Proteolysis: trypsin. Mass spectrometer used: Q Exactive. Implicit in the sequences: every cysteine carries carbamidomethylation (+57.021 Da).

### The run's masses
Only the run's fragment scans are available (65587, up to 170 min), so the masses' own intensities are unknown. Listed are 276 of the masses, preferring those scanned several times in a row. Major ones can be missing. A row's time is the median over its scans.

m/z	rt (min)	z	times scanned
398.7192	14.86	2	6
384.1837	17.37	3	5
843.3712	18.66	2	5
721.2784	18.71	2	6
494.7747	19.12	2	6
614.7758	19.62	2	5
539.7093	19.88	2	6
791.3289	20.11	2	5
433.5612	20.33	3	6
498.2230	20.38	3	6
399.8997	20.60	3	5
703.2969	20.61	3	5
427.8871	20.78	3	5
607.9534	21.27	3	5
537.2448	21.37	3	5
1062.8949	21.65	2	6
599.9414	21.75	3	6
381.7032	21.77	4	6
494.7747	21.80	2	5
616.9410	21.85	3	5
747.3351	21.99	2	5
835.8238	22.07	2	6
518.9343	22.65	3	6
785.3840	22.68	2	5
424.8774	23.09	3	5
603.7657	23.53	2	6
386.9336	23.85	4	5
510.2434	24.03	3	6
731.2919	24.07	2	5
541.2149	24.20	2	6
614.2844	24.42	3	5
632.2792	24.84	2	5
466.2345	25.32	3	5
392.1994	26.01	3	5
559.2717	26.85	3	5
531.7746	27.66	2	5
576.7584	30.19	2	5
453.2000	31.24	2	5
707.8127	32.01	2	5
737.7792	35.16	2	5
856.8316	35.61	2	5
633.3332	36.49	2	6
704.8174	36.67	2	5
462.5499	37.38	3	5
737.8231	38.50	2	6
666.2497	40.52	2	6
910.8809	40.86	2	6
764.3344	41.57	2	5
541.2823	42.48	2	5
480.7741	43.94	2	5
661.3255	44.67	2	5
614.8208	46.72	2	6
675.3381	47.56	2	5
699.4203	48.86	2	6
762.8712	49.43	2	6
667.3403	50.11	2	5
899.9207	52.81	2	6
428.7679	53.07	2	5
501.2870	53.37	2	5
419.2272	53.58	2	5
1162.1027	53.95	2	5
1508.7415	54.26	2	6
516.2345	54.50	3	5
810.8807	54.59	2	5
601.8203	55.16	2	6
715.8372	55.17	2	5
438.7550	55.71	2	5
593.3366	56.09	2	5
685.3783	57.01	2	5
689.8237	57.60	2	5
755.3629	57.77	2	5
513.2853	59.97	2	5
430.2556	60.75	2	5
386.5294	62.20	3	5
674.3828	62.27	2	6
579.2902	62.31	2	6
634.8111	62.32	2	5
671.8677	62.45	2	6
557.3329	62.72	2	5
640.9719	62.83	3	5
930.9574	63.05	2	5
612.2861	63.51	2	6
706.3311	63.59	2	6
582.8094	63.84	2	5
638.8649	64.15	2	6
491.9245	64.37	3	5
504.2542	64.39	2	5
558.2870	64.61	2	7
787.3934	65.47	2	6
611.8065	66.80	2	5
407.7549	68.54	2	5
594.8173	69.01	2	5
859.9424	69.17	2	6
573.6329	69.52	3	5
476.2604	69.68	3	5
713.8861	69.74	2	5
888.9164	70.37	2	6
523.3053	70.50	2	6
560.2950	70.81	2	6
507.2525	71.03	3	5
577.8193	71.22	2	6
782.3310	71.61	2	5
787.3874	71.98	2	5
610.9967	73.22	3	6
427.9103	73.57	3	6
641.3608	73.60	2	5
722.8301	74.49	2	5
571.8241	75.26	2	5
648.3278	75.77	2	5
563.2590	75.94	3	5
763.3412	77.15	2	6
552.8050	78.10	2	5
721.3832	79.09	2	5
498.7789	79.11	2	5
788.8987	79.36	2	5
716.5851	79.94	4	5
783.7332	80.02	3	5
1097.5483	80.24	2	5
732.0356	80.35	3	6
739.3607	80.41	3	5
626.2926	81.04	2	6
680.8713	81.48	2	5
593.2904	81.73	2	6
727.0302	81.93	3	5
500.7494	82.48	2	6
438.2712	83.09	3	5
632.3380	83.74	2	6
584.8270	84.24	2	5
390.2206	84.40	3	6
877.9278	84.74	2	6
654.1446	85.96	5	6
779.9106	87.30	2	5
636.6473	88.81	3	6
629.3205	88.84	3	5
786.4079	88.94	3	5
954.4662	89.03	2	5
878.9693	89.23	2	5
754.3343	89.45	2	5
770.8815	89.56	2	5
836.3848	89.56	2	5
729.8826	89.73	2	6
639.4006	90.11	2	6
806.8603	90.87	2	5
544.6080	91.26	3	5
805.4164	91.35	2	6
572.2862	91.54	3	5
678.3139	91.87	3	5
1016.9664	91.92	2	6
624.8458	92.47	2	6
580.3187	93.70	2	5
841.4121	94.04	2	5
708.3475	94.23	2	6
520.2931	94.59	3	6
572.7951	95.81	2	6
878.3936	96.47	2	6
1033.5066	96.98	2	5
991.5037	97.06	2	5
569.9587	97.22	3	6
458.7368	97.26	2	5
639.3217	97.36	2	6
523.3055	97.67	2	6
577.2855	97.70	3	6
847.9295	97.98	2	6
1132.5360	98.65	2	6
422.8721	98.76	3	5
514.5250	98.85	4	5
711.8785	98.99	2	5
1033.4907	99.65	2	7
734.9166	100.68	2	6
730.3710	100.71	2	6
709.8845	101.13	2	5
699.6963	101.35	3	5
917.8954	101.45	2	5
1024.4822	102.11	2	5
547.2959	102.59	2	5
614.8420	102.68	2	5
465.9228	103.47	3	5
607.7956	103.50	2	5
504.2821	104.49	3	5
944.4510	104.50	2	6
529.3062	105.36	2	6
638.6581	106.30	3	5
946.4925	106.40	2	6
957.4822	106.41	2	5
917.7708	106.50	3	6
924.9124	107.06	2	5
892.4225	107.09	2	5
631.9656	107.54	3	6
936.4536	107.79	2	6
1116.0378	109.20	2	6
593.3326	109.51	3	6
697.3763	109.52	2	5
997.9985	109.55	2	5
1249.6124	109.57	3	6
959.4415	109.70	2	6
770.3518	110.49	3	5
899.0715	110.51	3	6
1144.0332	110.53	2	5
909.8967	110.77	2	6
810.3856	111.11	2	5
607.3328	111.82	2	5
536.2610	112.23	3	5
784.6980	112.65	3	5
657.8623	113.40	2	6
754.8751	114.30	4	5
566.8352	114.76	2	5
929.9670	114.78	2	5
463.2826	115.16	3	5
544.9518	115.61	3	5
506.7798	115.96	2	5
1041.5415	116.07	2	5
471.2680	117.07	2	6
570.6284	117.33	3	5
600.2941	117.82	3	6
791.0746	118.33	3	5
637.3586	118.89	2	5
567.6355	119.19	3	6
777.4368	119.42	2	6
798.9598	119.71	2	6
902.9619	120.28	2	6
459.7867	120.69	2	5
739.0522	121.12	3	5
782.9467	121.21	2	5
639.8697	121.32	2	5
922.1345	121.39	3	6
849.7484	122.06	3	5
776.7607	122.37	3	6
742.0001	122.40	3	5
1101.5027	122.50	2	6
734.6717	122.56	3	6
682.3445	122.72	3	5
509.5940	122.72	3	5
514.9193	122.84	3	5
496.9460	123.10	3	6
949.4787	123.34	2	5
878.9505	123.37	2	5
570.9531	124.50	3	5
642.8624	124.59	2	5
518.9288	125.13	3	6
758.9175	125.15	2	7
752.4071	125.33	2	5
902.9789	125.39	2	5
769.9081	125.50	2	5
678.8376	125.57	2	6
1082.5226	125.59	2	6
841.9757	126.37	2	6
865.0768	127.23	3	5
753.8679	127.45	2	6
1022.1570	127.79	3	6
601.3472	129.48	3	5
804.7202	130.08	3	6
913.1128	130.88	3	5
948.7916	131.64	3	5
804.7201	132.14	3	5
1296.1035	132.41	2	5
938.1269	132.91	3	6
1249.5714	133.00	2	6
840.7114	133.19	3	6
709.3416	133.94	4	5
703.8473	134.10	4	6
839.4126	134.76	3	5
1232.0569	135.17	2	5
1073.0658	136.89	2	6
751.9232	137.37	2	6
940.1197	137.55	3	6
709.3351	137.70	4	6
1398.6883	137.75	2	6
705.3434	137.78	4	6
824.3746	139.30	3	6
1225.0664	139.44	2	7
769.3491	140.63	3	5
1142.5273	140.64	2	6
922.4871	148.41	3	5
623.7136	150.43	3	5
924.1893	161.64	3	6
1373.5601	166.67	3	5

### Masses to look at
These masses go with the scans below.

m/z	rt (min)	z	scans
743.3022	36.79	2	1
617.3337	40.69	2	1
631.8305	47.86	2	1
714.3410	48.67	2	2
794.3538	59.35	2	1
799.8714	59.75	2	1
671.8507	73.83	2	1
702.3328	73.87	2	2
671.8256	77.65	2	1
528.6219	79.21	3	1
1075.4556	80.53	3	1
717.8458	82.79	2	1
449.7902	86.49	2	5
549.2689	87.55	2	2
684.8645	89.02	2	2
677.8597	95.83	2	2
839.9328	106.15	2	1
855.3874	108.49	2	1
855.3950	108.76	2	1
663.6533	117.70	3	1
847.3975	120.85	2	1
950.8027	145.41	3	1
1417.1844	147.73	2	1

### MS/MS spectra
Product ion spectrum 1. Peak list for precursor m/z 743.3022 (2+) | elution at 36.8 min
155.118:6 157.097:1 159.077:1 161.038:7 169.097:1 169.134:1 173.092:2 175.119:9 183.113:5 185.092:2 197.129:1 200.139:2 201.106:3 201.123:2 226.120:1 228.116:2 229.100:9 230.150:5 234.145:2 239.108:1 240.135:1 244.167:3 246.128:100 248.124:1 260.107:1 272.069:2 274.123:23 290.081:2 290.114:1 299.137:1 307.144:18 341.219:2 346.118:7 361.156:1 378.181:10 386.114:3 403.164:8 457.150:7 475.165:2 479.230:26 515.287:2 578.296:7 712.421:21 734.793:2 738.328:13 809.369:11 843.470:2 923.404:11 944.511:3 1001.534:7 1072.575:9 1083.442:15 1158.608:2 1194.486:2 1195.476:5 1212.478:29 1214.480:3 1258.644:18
Rank 1: CIECNACVTACK, firm
Annotated peaks:
mz,ion
246.128,a2
1212.478,y10
479.230,y4
274.123,b2
307.144,y2
1083.442,y9
738.328,y6
809.369,y7
923.404,y8
378.181,y3
403.164,b3
578.296,y5
346.118,int(CNA)
183.113,int(VT-18)
290.081,int(EC)
1194.486,y10-18
475.165,int(ECNA)
734.793,parent-17^2+
272.069,int(EC-18)
201.123,int(VT)
173.092,int(TA)
361.156,y3-17
290.114,y2-17
260.107,int(CV)

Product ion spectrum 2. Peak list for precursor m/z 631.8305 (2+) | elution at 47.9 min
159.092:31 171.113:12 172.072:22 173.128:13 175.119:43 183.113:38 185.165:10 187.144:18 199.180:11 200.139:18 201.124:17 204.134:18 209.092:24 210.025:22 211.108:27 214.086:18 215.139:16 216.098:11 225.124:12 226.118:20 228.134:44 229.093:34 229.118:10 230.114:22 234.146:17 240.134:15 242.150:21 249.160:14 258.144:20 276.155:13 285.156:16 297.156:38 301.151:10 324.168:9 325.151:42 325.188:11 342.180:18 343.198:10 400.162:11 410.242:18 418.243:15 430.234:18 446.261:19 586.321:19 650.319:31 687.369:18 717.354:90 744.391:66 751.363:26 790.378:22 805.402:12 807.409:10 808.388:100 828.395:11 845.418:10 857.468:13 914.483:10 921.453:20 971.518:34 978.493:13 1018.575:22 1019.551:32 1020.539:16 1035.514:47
Rank 1: LNGGLGTGM[+15.9949]GLEK, good
Annotated peaks:
mz,ion
808.388,y8
744.391,y8-64
1035.514,y11
228.134,b2
325.151,b4-17
229.093,int(NGG)
971.518,y11-64
650.319,y6
211.108,b2-17
751.363,y7
790.378,y8-18
258.144,y2-18
586.321,y6-64
446.261,y4
342.180,b4
200.139,a2
687.369,y7-64
285.156,b3
978.493,y10
276.155,y2
857.468,y9-64
216.098,int(GTG)
324.168,b4-18

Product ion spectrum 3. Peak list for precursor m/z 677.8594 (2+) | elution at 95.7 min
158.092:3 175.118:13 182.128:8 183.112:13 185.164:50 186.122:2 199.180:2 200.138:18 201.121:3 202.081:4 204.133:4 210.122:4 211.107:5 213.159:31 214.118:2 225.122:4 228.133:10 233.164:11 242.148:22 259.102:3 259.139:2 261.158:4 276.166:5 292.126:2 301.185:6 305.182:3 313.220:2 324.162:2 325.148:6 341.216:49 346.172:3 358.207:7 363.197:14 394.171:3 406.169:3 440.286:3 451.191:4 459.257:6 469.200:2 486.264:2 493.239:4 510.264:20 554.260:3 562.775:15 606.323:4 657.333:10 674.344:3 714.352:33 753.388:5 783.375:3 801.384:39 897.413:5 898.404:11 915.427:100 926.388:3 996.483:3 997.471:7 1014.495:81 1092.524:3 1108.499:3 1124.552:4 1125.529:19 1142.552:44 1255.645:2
Rank 1: VLQVNSGFFSTR, firm
Annotated peaks:
mz,ion
915.427,y8
1014.495,y9
185.164,a2
341.216,b3
1142.552,y10
801.384,y7
714.352,y6
213.159,b2
242.148,int(LQ)
510.264,y4
1125.529,y10-17
200.138,int(QV-28)
562.775,y10-18^2+
363.197,y3
175.118,y1
898.404,y8-17
657.333,y5
228.133,int(QV)
997.471,y9-17
276.166,y2
897.413,y8-18
1124.552,y10-18
202.081,int(NS)
493.239,y4-17
440.286,b4
996.483,y9-18
346.172,y3-17
406.169,int(NSGF)
259.102,int(NSG)
783.375,y7-18
158.092,y1-17
1255.645,y11
292.126,int(SGF)
259.139,y2-17
313.220,a3
214.118,int(VN)
186.122,int(VN-28)

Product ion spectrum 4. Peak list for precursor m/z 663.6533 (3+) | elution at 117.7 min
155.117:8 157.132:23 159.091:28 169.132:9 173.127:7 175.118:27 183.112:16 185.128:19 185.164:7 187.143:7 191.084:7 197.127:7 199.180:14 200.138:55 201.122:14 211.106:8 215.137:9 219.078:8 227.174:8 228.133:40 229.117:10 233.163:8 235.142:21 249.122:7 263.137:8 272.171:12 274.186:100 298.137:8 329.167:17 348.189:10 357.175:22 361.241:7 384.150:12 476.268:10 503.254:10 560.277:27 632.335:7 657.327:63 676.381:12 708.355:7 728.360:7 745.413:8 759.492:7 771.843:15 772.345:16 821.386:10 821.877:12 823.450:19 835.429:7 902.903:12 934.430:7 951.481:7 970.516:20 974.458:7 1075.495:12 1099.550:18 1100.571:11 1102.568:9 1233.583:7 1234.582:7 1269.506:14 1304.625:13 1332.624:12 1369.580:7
Rank 1: AIYVGGLYDTWAPGGGDVR with a sodium ion in place of a proton (+21.982 Da) (unlocalised), tentative; ALYVGGLYDTWAPGGGDVR with a sodium ion in place of a proton (+21.982 Da); the site is not settled, tentative
I/L variants: identical fragment masses.
Annotated peaks, taking the likeliest candidate:
mz,ion
274.186,y2
657.327,y7
228.133,int(GGL)
159.091,imm. W
560.277,y6
175.118,y1
157.132,a2
235.142,int(YV-28)
185.128,b2
329.167,y7^2+
772.345,y15^2+ M+1
771.843,y15^2+
1304.625,a12
1332.624,b12
384.150,int(PGGGD)
902.903,y17^2+
1075.495,b10
348.189,b3
821.386,y16^2+
503.254,y5
263.137,int(YV)
974.458,b9
728.360,y8

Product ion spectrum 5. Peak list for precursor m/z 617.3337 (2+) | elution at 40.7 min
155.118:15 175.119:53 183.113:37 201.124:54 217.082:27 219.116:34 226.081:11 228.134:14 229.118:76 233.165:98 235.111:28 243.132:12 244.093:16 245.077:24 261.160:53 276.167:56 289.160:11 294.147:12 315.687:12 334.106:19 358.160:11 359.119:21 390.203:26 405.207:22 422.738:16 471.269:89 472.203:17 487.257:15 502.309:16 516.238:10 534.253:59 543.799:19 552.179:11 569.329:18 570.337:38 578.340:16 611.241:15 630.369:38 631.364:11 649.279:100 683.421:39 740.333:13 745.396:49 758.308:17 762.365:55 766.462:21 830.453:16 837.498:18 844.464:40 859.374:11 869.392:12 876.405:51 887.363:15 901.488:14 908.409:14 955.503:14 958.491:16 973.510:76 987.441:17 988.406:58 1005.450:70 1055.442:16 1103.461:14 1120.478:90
Rank 1: FLEVDQAK[+14.0157]NR, good
Annotated peaks:
mz,ion
233.165,a2
973.510,y8
175.119,y1
261.160,b2
745.396,y6
844.464,y7
630.369,y5
390.203,b3
543.799,y9^2+
472.203,int(EVDQ)
422.738,y7^2+
502.309,y4
487.257,y8^2+
955.503,y8-18
315.687,y5^2+
289.160,y2

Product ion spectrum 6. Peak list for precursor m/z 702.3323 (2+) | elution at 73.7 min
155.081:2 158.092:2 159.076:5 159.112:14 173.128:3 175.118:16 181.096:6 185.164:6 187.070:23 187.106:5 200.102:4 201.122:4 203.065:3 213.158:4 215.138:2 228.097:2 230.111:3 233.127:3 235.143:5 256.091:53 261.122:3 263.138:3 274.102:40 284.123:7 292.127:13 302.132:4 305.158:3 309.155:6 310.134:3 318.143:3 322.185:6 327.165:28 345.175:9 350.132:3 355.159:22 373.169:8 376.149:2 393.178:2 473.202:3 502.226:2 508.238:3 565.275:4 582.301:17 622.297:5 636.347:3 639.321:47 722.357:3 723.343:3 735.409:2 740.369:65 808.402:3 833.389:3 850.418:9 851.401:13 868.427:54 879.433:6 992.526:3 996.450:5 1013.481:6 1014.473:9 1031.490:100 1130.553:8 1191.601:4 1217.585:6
Rank 1: ADSVYQTGPYFR, firm
Annotated peaks:
mz,ion
1031.490,y8
740.369,y6
868.427,y7
256.091,b3-18
639.321,y5
274.102,b3
187.070,b2
355.159,b4-18
582.301,y4
175.118,y1
159.112,int(SV-28)
851.401,y7-17
292.127,int(YQ)
850.418,y7-18
345.175,a4
1130.553,y9
373.169,b4
284.123,int(DSV-18)
1217.585,y10
322.185,y2
1013.481,y8-18
159.076,a2
622.297,y5-17
187.106,int(SV)
235.143,int(VY-28)
302.132,int(DSV)
565.275,y4-17
263.138,int(VY)
203.065,int(DS)
723.343,y6-17
261.122,int(PY)
305.158,y2-17
318.143,int(GPY)
233.127,int(PY-28)
230.111,int(QT)
722.357,y6-18
155.081,int(GP)
158.092,y1-17

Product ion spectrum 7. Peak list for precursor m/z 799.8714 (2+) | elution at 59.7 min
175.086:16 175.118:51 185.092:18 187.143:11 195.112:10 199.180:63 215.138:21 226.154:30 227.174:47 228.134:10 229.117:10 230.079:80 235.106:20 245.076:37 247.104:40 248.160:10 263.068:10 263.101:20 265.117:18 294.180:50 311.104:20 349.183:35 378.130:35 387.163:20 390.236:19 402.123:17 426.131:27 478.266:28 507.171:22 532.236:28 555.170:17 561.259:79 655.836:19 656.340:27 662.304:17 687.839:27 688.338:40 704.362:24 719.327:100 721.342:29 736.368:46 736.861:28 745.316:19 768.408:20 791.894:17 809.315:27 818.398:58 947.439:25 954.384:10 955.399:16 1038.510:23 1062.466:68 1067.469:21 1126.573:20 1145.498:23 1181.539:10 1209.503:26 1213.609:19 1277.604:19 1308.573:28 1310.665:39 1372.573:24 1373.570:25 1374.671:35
Rank 1: LIYM[+15.9949]DEVGTPDSSR, firm
Annotated peaks:
mz,ion
719.327,y7
561.259,y5
1062.466,y10
199.180,a2
818.398,y8
175.118,y1
227.174,b2
349.183,y3
1308.573,y12-64
426.131,int(YM[+15.9949]D)
1209.503,y11
947.439,y9
1373.570,y12 M+1
1372.573,y12
1145.498,y11-64
390.236,b3
662.304,y6
555.170,int(YM[+15.9949]DE)

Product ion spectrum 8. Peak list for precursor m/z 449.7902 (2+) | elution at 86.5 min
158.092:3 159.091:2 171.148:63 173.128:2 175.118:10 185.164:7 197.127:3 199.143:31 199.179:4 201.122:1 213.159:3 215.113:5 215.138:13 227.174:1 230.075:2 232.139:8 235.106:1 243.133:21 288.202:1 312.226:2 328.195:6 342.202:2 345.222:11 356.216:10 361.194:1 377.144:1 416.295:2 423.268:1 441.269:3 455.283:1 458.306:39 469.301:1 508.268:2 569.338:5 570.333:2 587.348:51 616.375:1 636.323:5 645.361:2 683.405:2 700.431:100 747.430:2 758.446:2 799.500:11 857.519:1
Rank 1: unknown

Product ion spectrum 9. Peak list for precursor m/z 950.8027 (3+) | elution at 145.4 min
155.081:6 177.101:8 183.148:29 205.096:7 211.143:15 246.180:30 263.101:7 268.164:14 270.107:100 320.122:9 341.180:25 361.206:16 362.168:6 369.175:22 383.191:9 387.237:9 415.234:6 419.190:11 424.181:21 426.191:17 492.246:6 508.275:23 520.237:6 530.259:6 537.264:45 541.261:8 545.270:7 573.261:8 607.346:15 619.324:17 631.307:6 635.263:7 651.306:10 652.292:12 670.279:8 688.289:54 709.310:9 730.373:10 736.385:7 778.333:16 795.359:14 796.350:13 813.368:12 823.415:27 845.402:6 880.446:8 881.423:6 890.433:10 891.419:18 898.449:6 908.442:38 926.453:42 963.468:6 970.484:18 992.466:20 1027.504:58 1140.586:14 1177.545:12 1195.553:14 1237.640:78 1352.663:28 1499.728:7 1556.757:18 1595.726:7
Rank 1: QPTNLDGSLPGDVGFDPLGFSEVFDVK, firm
Annotated peaks:
mz,ion
270.107,int(PGD)
1237.640,y11
1027.504,y9
537.264,b5-17
926.453,b9
908.442,b9-18
246.180,y2
183.148,int(LP-28)
1352.663,y12
823.415,y7
508.275,y4
369.175,int(PGDV)
424.181,b4-17
1556.757,y14
970.484,y8
619.324,y11^2+
361.206,y3
607.346,y5
211.143,int(LP)
1140.586,y10
268.164,int(LPG)
1195.553,b12
795.359,b8-18
796.350,b8-17
813.368,b8
1177.545,b12-18
652.292,b6-17
419.190,int(DVGF)
651.306,b6-18
383.191,int(LPGD)
709.310,b7-17
320.122,int(GFD)
177.101,int(GF-28)
541.261,int(PTNLD)
573.261,int(PGDVGF)
1499.728,y13
736.385,y6
1595.726,b16-18
263.101,int(FD)
205.096,int(GF)
362.168,int(VFD)
415.234,int(PLGF)
631.307,int(PLGFSE)
155.081,int(PG)

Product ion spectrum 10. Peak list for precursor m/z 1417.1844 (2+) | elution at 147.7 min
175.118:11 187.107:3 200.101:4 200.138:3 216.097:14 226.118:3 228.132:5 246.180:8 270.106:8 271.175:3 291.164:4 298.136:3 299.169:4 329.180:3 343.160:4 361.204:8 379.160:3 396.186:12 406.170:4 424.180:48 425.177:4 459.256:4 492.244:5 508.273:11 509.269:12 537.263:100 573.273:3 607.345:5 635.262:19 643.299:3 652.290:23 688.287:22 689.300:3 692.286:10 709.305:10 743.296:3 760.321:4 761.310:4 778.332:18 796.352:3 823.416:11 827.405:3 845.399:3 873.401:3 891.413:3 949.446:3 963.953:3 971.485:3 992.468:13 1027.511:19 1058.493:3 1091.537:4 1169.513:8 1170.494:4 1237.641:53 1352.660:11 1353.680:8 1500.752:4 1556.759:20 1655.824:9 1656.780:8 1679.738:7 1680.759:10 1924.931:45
Compared with scan 9, this peptide measures about 17.03 Da lighter. Shared peaks include scan 9's y3, y4, y5, y7, y9, y11, y12 and y14. Shifted by that mass: scan 9's b8 to 796.352.
Rank 1: [-17.0265]-QPTNLDGSLPGDVGFDPLGFSEVFDVK, firm
Annotated peaks:
mz,ion
537.263,b5
1237.641,y11
424.180,b4
1924.931,y18
652.290,b6
1556.759,y14
635.262,b6-17
1027.511,y9
778.332,b8-18
216.097,int(TN)
509.269,a5
396.186,a4
823.416,y7
508.273,y4
1352.660,y12
692.286,b7-17
709.305,b7
1655.824,y15
270.106,int(PGD)
246.180,y2
361.204,y3
228.132,int(NL)
607.345,y5
343.160,int(NLD)
1091.537,y21^2+
406.170,b4-18
796.352,b8
329.180,int(TNL)
200.138,int(NL-28)
891.413,b9-18

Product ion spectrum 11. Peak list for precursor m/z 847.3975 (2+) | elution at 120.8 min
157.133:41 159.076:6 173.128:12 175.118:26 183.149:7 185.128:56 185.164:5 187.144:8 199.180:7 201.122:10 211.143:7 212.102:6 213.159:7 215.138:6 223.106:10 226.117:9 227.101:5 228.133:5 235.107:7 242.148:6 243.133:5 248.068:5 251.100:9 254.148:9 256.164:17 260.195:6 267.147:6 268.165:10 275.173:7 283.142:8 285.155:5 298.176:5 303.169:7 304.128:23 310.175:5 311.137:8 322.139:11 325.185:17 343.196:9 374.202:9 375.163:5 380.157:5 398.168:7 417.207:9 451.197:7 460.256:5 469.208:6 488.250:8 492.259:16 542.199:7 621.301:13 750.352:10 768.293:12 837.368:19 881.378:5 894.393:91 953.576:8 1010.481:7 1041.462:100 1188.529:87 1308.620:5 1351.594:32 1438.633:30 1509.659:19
Rank 1: ALASYFFGSEEAM[+15.9949]VR, firm
Annotated peaks:
mz,ion
1041.462,y9
894.393,y8
1188.529,y10
185.128,b2
157.133,a2
1351.594,y11
1438.633,y12
175.118,y1
304.128,int(ASY-18)
837.368,y7
1509.659,y13
325.185,b4-18
256.164,b3
492.259,y4
621.301,y5
322.139,int(ASY)
223.106,int(SY-28)
251.100,int(SY)
343.196,b4
311.137,int(YF)
488.250,b5-18
283.142,int(YF-28)
398.168,int(SYF)
469.208,int(ASYF)
159.076,int(AS)
380.157,int(SYF-18)

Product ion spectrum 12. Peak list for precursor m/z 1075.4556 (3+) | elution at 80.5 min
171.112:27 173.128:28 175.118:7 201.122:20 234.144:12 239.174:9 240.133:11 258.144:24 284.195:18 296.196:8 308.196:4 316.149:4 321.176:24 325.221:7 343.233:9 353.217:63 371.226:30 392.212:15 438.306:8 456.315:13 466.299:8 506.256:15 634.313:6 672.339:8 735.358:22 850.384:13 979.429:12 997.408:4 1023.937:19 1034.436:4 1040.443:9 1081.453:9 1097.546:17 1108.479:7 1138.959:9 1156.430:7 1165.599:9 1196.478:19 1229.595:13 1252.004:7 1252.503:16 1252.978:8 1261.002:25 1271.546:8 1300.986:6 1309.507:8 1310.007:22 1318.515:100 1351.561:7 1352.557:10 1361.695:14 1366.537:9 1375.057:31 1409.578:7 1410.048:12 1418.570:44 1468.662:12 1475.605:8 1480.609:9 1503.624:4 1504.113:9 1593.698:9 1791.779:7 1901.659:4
Rank 1: LGLSIDEDENVEEDGDM[+15.9949]PELEEDAAEESK via the M+1 peak, tentative; LGLSIDEDENVEEDGDMP[+15.9949]ELEEDAAEESK via the M+1 peak, speculative; LGLSIDEDEN[+0.9840]VEEDGDM[+15.9949]PELEEDAAEESK, speculative
Annotated peaks, taking the likeliest candidate:
mz,ion
353.217,b4-18
371.226,b4
171.112,b2
258.144,int(GLS)
284.195,b3
234.144,y2
240.133,int(GLS-18)
343.233,a4
466.299,b5-18
1475.605,y13-18
316.149,int(SID)

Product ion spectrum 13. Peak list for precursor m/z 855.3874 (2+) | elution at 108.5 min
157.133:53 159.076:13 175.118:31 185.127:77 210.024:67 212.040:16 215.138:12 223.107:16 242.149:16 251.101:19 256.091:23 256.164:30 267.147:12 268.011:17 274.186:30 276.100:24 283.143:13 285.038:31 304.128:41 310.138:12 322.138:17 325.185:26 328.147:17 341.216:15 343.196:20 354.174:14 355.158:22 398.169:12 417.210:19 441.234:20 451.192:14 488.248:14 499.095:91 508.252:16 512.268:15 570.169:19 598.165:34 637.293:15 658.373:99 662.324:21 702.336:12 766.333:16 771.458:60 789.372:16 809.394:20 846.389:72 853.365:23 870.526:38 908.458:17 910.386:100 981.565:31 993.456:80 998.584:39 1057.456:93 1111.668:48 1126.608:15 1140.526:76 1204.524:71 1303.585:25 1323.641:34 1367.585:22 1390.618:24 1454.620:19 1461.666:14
Relative to scan 11, the neutral mass is about 15.98 Da heavier. Recurring here: scan 11's b2, b3, b4 and y1. Shifted by that mass: that scan's y4 to 508.252, y5 to 637.293, y7 to 853.365, y8 to 910.386, y9 to 1057.456.
Rank 1: ALASYFFGSEEAM[+31.9898]VR, good
Annotated peaks:
mz,ion
910.386,y8
1057.456,y9
185.127,b2
846.389,parent-18^2+
1204.524,y10
157.133,a2
304.128,int(ASY-18)
175.118,y1
274.186,y2
256.164,b3
325.185,b4-18
853.365,y7
1367.585,y11
343.196,b4
1454.620,y12
322.138,int(ASY)
508.252,y4
766.333,y6
637.293,y5
488.248,b5-18
398.169,int(SYF)

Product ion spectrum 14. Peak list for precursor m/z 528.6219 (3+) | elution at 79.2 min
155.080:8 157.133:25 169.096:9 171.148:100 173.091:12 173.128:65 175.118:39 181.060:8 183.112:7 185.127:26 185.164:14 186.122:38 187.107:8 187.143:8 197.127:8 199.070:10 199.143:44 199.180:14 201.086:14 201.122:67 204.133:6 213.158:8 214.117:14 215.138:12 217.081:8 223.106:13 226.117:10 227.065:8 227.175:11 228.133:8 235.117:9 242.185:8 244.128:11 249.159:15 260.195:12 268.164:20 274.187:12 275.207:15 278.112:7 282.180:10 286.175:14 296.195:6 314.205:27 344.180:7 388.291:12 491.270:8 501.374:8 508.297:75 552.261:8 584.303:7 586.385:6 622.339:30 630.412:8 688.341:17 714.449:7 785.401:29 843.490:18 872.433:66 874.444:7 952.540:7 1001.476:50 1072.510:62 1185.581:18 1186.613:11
Rank 1: VVSLLAESYNPHVR, firm
Annotated peaks:
mz,ion
171.148,a2
508.297,y4
201.122,int(SL)
872.433,y7
173.128,int(SL-28)
1072.510,y9
1001.476,y8
199.143,b2
175.118,y1
622.339,y5
785.401,y6
314.205,int(SLL)
185.127,int(LA)
157.133,int(LA-28)
268.164,b3-18
201.086,int(AE)
199.180,int(LL-28)
286.175,b3
173.091,int(AE-28)
274.187,y2
227.175,int(LL)
199.070,int(ES-18)
169.096,int(VS-18)
235.117,int(PH)
217.081,int(ES)
491.270,y4-17
187.107,int(VS)
183.112,int(SL-18)
278.112,int(YN)
296.195,int(SLL-18)

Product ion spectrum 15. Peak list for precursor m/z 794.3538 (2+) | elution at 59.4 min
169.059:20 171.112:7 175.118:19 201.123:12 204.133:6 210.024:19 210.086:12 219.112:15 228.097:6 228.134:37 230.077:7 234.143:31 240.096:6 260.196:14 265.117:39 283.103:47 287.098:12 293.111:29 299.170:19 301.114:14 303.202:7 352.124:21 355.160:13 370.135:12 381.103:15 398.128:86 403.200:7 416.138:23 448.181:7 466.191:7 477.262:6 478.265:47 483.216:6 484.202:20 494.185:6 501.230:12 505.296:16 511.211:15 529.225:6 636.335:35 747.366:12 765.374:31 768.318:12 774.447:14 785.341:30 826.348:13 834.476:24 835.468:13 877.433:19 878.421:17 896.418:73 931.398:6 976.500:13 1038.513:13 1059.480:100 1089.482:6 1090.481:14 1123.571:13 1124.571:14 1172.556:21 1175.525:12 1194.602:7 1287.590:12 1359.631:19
Rank 1: EGNDLYMEMKE[+14.0157]SK, tentative; EGNDLYMEMK[+14.0157]ESK, tentative
The peaks do not settle the modification site.
Annotated peaks, taking the likeliest candidate:
mz,ion
1059.480,y8
398.128,b4-18
896.418,y7
283.103,b3-18
636.335,y5
234.143,y2
765.374,y6
785.341,parent-18^2+
416.138,b4
1172.556,y9
169.059,b2-18
505.296,y4
511.211,b5-18
301.114,b3
501.230,a5
287.098,int(GND)
1287.590,y10
747.366,y6-18
230.077,int(ND)
403.200,int(MKE[+14.0157])
529.225,b5

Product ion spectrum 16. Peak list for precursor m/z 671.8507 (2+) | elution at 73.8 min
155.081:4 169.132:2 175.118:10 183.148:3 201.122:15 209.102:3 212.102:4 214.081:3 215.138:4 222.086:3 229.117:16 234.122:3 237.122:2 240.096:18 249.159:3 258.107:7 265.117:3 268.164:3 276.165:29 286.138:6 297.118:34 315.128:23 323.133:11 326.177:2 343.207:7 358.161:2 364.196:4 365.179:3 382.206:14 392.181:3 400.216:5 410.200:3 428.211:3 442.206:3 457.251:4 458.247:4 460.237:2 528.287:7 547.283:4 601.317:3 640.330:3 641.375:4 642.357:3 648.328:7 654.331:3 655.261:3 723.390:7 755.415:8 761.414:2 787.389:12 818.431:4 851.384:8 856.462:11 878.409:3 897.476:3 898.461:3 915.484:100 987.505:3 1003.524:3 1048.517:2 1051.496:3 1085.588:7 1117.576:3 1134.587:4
Rank 1: unassigned

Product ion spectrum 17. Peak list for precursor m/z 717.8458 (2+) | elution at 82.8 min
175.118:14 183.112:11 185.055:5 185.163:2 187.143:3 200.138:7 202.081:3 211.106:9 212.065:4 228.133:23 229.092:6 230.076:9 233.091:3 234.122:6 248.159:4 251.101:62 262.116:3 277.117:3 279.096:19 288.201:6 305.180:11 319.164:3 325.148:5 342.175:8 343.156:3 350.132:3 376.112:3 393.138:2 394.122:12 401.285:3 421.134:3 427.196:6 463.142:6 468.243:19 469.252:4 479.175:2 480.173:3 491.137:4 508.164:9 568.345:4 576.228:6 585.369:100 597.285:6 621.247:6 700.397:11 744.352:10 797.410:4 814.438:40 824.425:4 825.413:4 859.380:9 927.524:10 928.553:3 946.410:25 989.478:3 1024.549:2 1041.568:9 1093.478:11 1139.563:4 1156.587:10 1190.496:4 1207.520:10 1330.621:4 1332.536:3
Rank 1: none found

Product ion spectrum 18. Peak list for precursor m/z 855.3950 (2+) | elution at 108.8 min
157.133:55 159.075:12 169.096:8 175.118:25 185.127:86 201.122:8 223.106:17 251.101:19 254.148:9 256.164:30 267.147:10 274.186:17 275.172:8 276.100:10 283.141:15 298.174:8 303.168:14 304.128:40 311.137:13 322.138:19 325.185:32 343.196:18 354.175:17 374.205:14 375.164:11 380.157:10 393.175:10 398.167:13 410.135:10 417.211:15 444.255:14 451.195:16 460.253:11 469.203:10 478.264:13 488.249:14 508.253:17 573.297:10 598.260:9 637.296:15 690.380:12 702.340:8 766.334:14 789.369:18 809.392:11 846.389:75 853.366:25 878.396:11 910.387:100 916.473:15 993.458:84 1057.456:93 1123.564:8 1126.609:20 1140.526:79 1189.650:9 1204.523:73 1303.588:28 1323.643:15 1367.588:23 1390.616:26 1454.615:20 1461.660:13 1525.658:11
Same precursor as scan 13 and at about the same time. The peaks in common include that scan's y5, y6, y7, y8, y9, y10, y11 and y12.
Rank 1: ALASYFFGSEEAM[+31.9898]VR, good
Annotated peaks:
mz,ion
910.387,y8
1057.456,y9
185.127,b2
846.389,parent-18^2+
1204.523,y10
157.133,a2
304.128,int(ASY-18)
325.185,b4-18
256.164,b3
853.366,y7
175.118,y1
1367.588,y11
1454.615,y12
322.138,int(ASY)
251.101,int(SY)
343.196,b4
274.186,y2
508.253,y4
223.106,int(SY-28)
283.141,int(YF-28)
637.296,y5
766.334,y6
488.249,b5-18
398.167,int(SYF)
311.137,int(YF)
159.075,int(AS)
1525.658,y13
469.203,int(ASYF)
380.157,int(SYF-18)

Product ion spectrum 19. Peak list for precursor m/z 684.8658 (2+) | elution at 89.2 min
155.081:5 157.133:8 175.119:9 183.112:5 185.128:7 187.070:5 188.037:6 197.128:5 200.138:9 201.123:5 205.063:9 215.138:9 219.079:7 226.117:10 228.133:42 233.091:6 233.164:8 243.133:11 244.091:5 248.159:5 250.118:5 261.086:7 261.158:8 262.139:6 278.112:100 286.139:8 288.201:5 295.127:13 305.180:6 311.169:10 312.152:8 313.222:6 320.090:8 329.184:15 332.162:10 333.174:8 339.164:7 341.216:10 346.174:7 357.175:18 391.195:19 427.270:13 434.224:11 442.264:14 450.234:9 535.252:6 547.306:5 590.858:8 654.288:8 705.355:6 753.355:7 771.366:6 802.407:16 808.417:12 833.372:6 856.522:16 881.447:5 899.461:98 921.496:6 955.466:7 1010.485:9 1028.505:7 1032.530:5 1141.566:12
Rank 1: GGILEPPGICEVK, firm
Annotated peaks:
mz,ion
899.461,y8
228.133,b3
802.407,y7
341.216,b4
450.234,y8^2+
200.138,a3
1010.485,y9-18
654.288,int(PPGICE)
1028.505,y9
535.252,y4
705.355,y6
313.222,a4
881.447,y8-18

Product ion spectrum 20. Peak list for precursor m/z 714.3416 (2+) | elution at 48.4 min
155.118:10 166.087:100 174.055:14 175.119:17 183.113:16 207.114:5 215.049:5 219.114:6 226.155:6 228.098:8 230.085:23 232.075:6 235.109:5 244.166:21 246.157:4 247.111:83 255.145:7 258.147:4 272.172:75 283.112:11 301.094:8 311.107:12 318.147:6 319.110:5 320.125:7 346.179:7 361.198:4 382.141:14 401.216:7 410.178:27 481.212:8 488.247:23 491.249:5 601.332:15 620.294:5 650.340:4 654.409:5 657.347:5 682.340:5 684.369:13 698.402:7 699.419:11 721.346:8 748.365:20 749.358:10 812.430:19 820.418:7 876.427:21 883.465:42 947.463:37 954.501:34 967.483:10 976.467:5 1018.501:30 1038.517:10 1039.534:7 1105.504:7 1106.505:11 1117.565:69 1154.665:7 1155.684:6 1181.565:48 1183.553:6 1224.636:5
Rank 1: VM[+15.9949]YAAEM[+15.9949]LSQPR, tentative
Annotated peaks:
mz,ion
247.111,b2
272.172,y2
1117.565,y10-64
1181.565,y10
883.465,y8-64
947.463,y8
954.501,y9-64
1018.501,y9
410.178,b3
488.247,b5-64
876.427,y7
812.430,y7-64
175.119,y1
183.113,b2-64
382.141,int(M[+15.9949]YA)
481.212,b4
255.145,y2-17
346.179,b3-64
219.114,a2
682.340,parent-64^2+

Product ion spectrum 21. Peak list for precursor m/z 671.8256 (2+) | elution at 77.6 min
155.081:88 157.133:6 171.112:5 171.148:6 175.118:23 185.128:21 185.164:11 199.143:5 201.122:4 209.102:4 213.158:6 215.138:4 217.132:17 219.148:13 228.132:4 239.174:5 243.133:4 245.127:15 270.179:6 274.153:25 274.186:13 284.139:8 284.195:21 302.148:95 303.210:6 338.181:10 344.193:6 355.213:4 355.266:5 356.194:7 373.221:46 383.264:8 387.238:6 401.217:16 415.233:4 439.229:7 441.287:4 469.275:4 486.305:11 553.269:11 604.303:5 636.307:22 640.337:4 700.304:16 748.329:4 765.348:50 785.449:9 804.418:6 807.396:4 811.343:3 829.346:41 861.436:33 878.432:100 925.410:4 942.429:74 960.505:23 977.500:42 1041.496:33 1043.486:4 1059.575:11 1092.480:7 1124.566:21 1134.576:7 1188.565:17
Rank 1: GPFVLEM[+15.9949]NTYR, firm
Annotated peaks:
mz,ion
878.432,y7-64
302.148,b3
155.081,b2
942.429,y7
765.348,y6-64
373.221,a4
977.500,y8-64
829.346,y6
1041.496,y8
274.153,a3
175.118,y1
636.307,y5-64
1124.566,y9-64
1188.565,y9
217.132,int(PF-28)
401.217,b4
700.304,y5
245.127,int(PF)
553.269,y4
185.164,int(VL-28)
338.181,y2
284.139,b3-18
439.229,y3
344.193,int(PFV)
213.158,int(VL)
925.410,y7-17
215.138,int(LE-28)
243.133,int(LE)
811.343,y6-18

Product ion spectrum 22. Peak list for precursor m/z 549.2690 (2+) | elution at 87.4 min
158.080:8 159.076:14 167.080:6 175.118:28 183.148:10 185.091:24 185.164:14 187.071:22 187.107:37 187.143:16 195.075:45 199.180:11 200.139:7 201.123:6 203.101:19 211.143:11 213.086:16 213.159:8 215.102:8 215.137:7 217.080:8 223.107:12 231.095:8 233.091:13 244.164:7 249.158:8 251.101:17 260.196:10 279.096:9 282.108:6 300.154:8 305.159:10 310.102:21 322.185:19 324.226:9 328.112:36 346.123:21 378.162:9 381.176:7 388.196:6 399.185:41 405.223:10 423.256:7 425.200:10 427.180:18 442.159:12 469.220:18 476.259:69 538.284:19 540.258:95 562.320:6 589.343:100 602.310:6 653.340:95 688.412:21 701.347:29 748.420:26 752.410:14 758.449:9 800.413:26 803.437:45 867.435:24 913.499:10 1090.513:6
Rank 1: unassigned

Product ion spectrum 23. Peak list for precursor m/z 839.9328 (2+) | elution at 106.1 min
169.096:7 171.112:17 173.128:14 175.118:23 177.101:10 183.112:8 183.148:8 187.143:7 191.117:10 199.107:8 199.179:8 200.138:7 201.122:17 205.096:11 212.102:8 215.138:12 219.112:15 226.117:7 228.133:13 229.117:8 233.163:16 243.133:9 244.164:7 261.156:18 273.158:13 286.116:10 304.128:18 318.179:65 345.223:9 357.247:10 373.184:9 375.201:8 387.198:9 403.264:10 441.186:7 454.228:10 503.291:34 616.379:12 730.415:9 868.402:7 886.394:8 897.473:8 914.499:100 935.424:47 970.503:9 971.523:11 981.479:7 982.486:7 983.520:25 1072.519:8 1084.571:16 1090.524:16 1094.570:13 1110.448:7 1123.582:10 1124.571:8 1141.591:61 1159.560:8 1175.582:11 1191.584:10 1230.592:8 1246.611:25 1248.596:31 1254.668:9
Rank 1: unidentified

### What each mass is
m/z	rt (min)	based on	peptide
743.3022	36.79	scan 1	CIECNACVTACK
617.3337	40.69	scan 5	FLEVDQAK[+14.0157]NR
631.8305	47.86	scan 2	LNGGLGTGM[+15.9949]GLEK
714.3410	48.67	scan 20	VM[+15.9949]YAAEM[+15.9949]LSQPR (only a guess)
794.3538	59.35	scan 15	EGNDLYMEMKE[+14.0157]SK (site uncertain)
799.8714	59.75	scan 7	LIYM[+15.9949]DEVGTPDSSR
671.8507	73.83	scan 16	unlabelled
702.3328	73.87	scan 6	ADSVYQTGPYFR
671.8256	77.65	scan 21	GPFVLEM[+15.9949]NTYR
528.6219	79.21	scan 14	VVSLLAESYNPHVR
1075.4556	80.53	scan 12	LGLSIDEDENVEEDGDM[+15.9949]PELEEDAAEESK via the M+1 peak (only a guess)
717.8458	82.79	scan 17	unlabelled
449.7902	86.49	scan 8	unlabelled
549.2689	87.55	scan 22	unlabelled
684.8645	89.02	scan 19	GGILEPPGICEVK
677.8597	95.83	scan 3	VLQVNSGFFSTR
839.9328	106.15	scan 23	unlabelled
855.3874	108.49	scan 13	ALASYFFGSEEAM[+31.9898]VR
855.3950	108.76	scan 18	ALASYFFGSEEAM[+31.9898]VR
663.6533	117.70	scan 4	AIYVGGLYDTWAPGGGDVR and a sodium ion in place of a proton (+21.982 Da), position not fixed by the fragments (I or L uncertain)
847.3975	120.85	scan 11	ALASYFFGSEEAM[+15.9949]VR
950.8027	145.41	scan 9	QPTNLDGSLPGDVGFDPLGFSEVFDVK
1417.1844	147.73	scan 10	[-17.0265]-QPTNLDGSLPGDVGFDPLGFSEVFDVK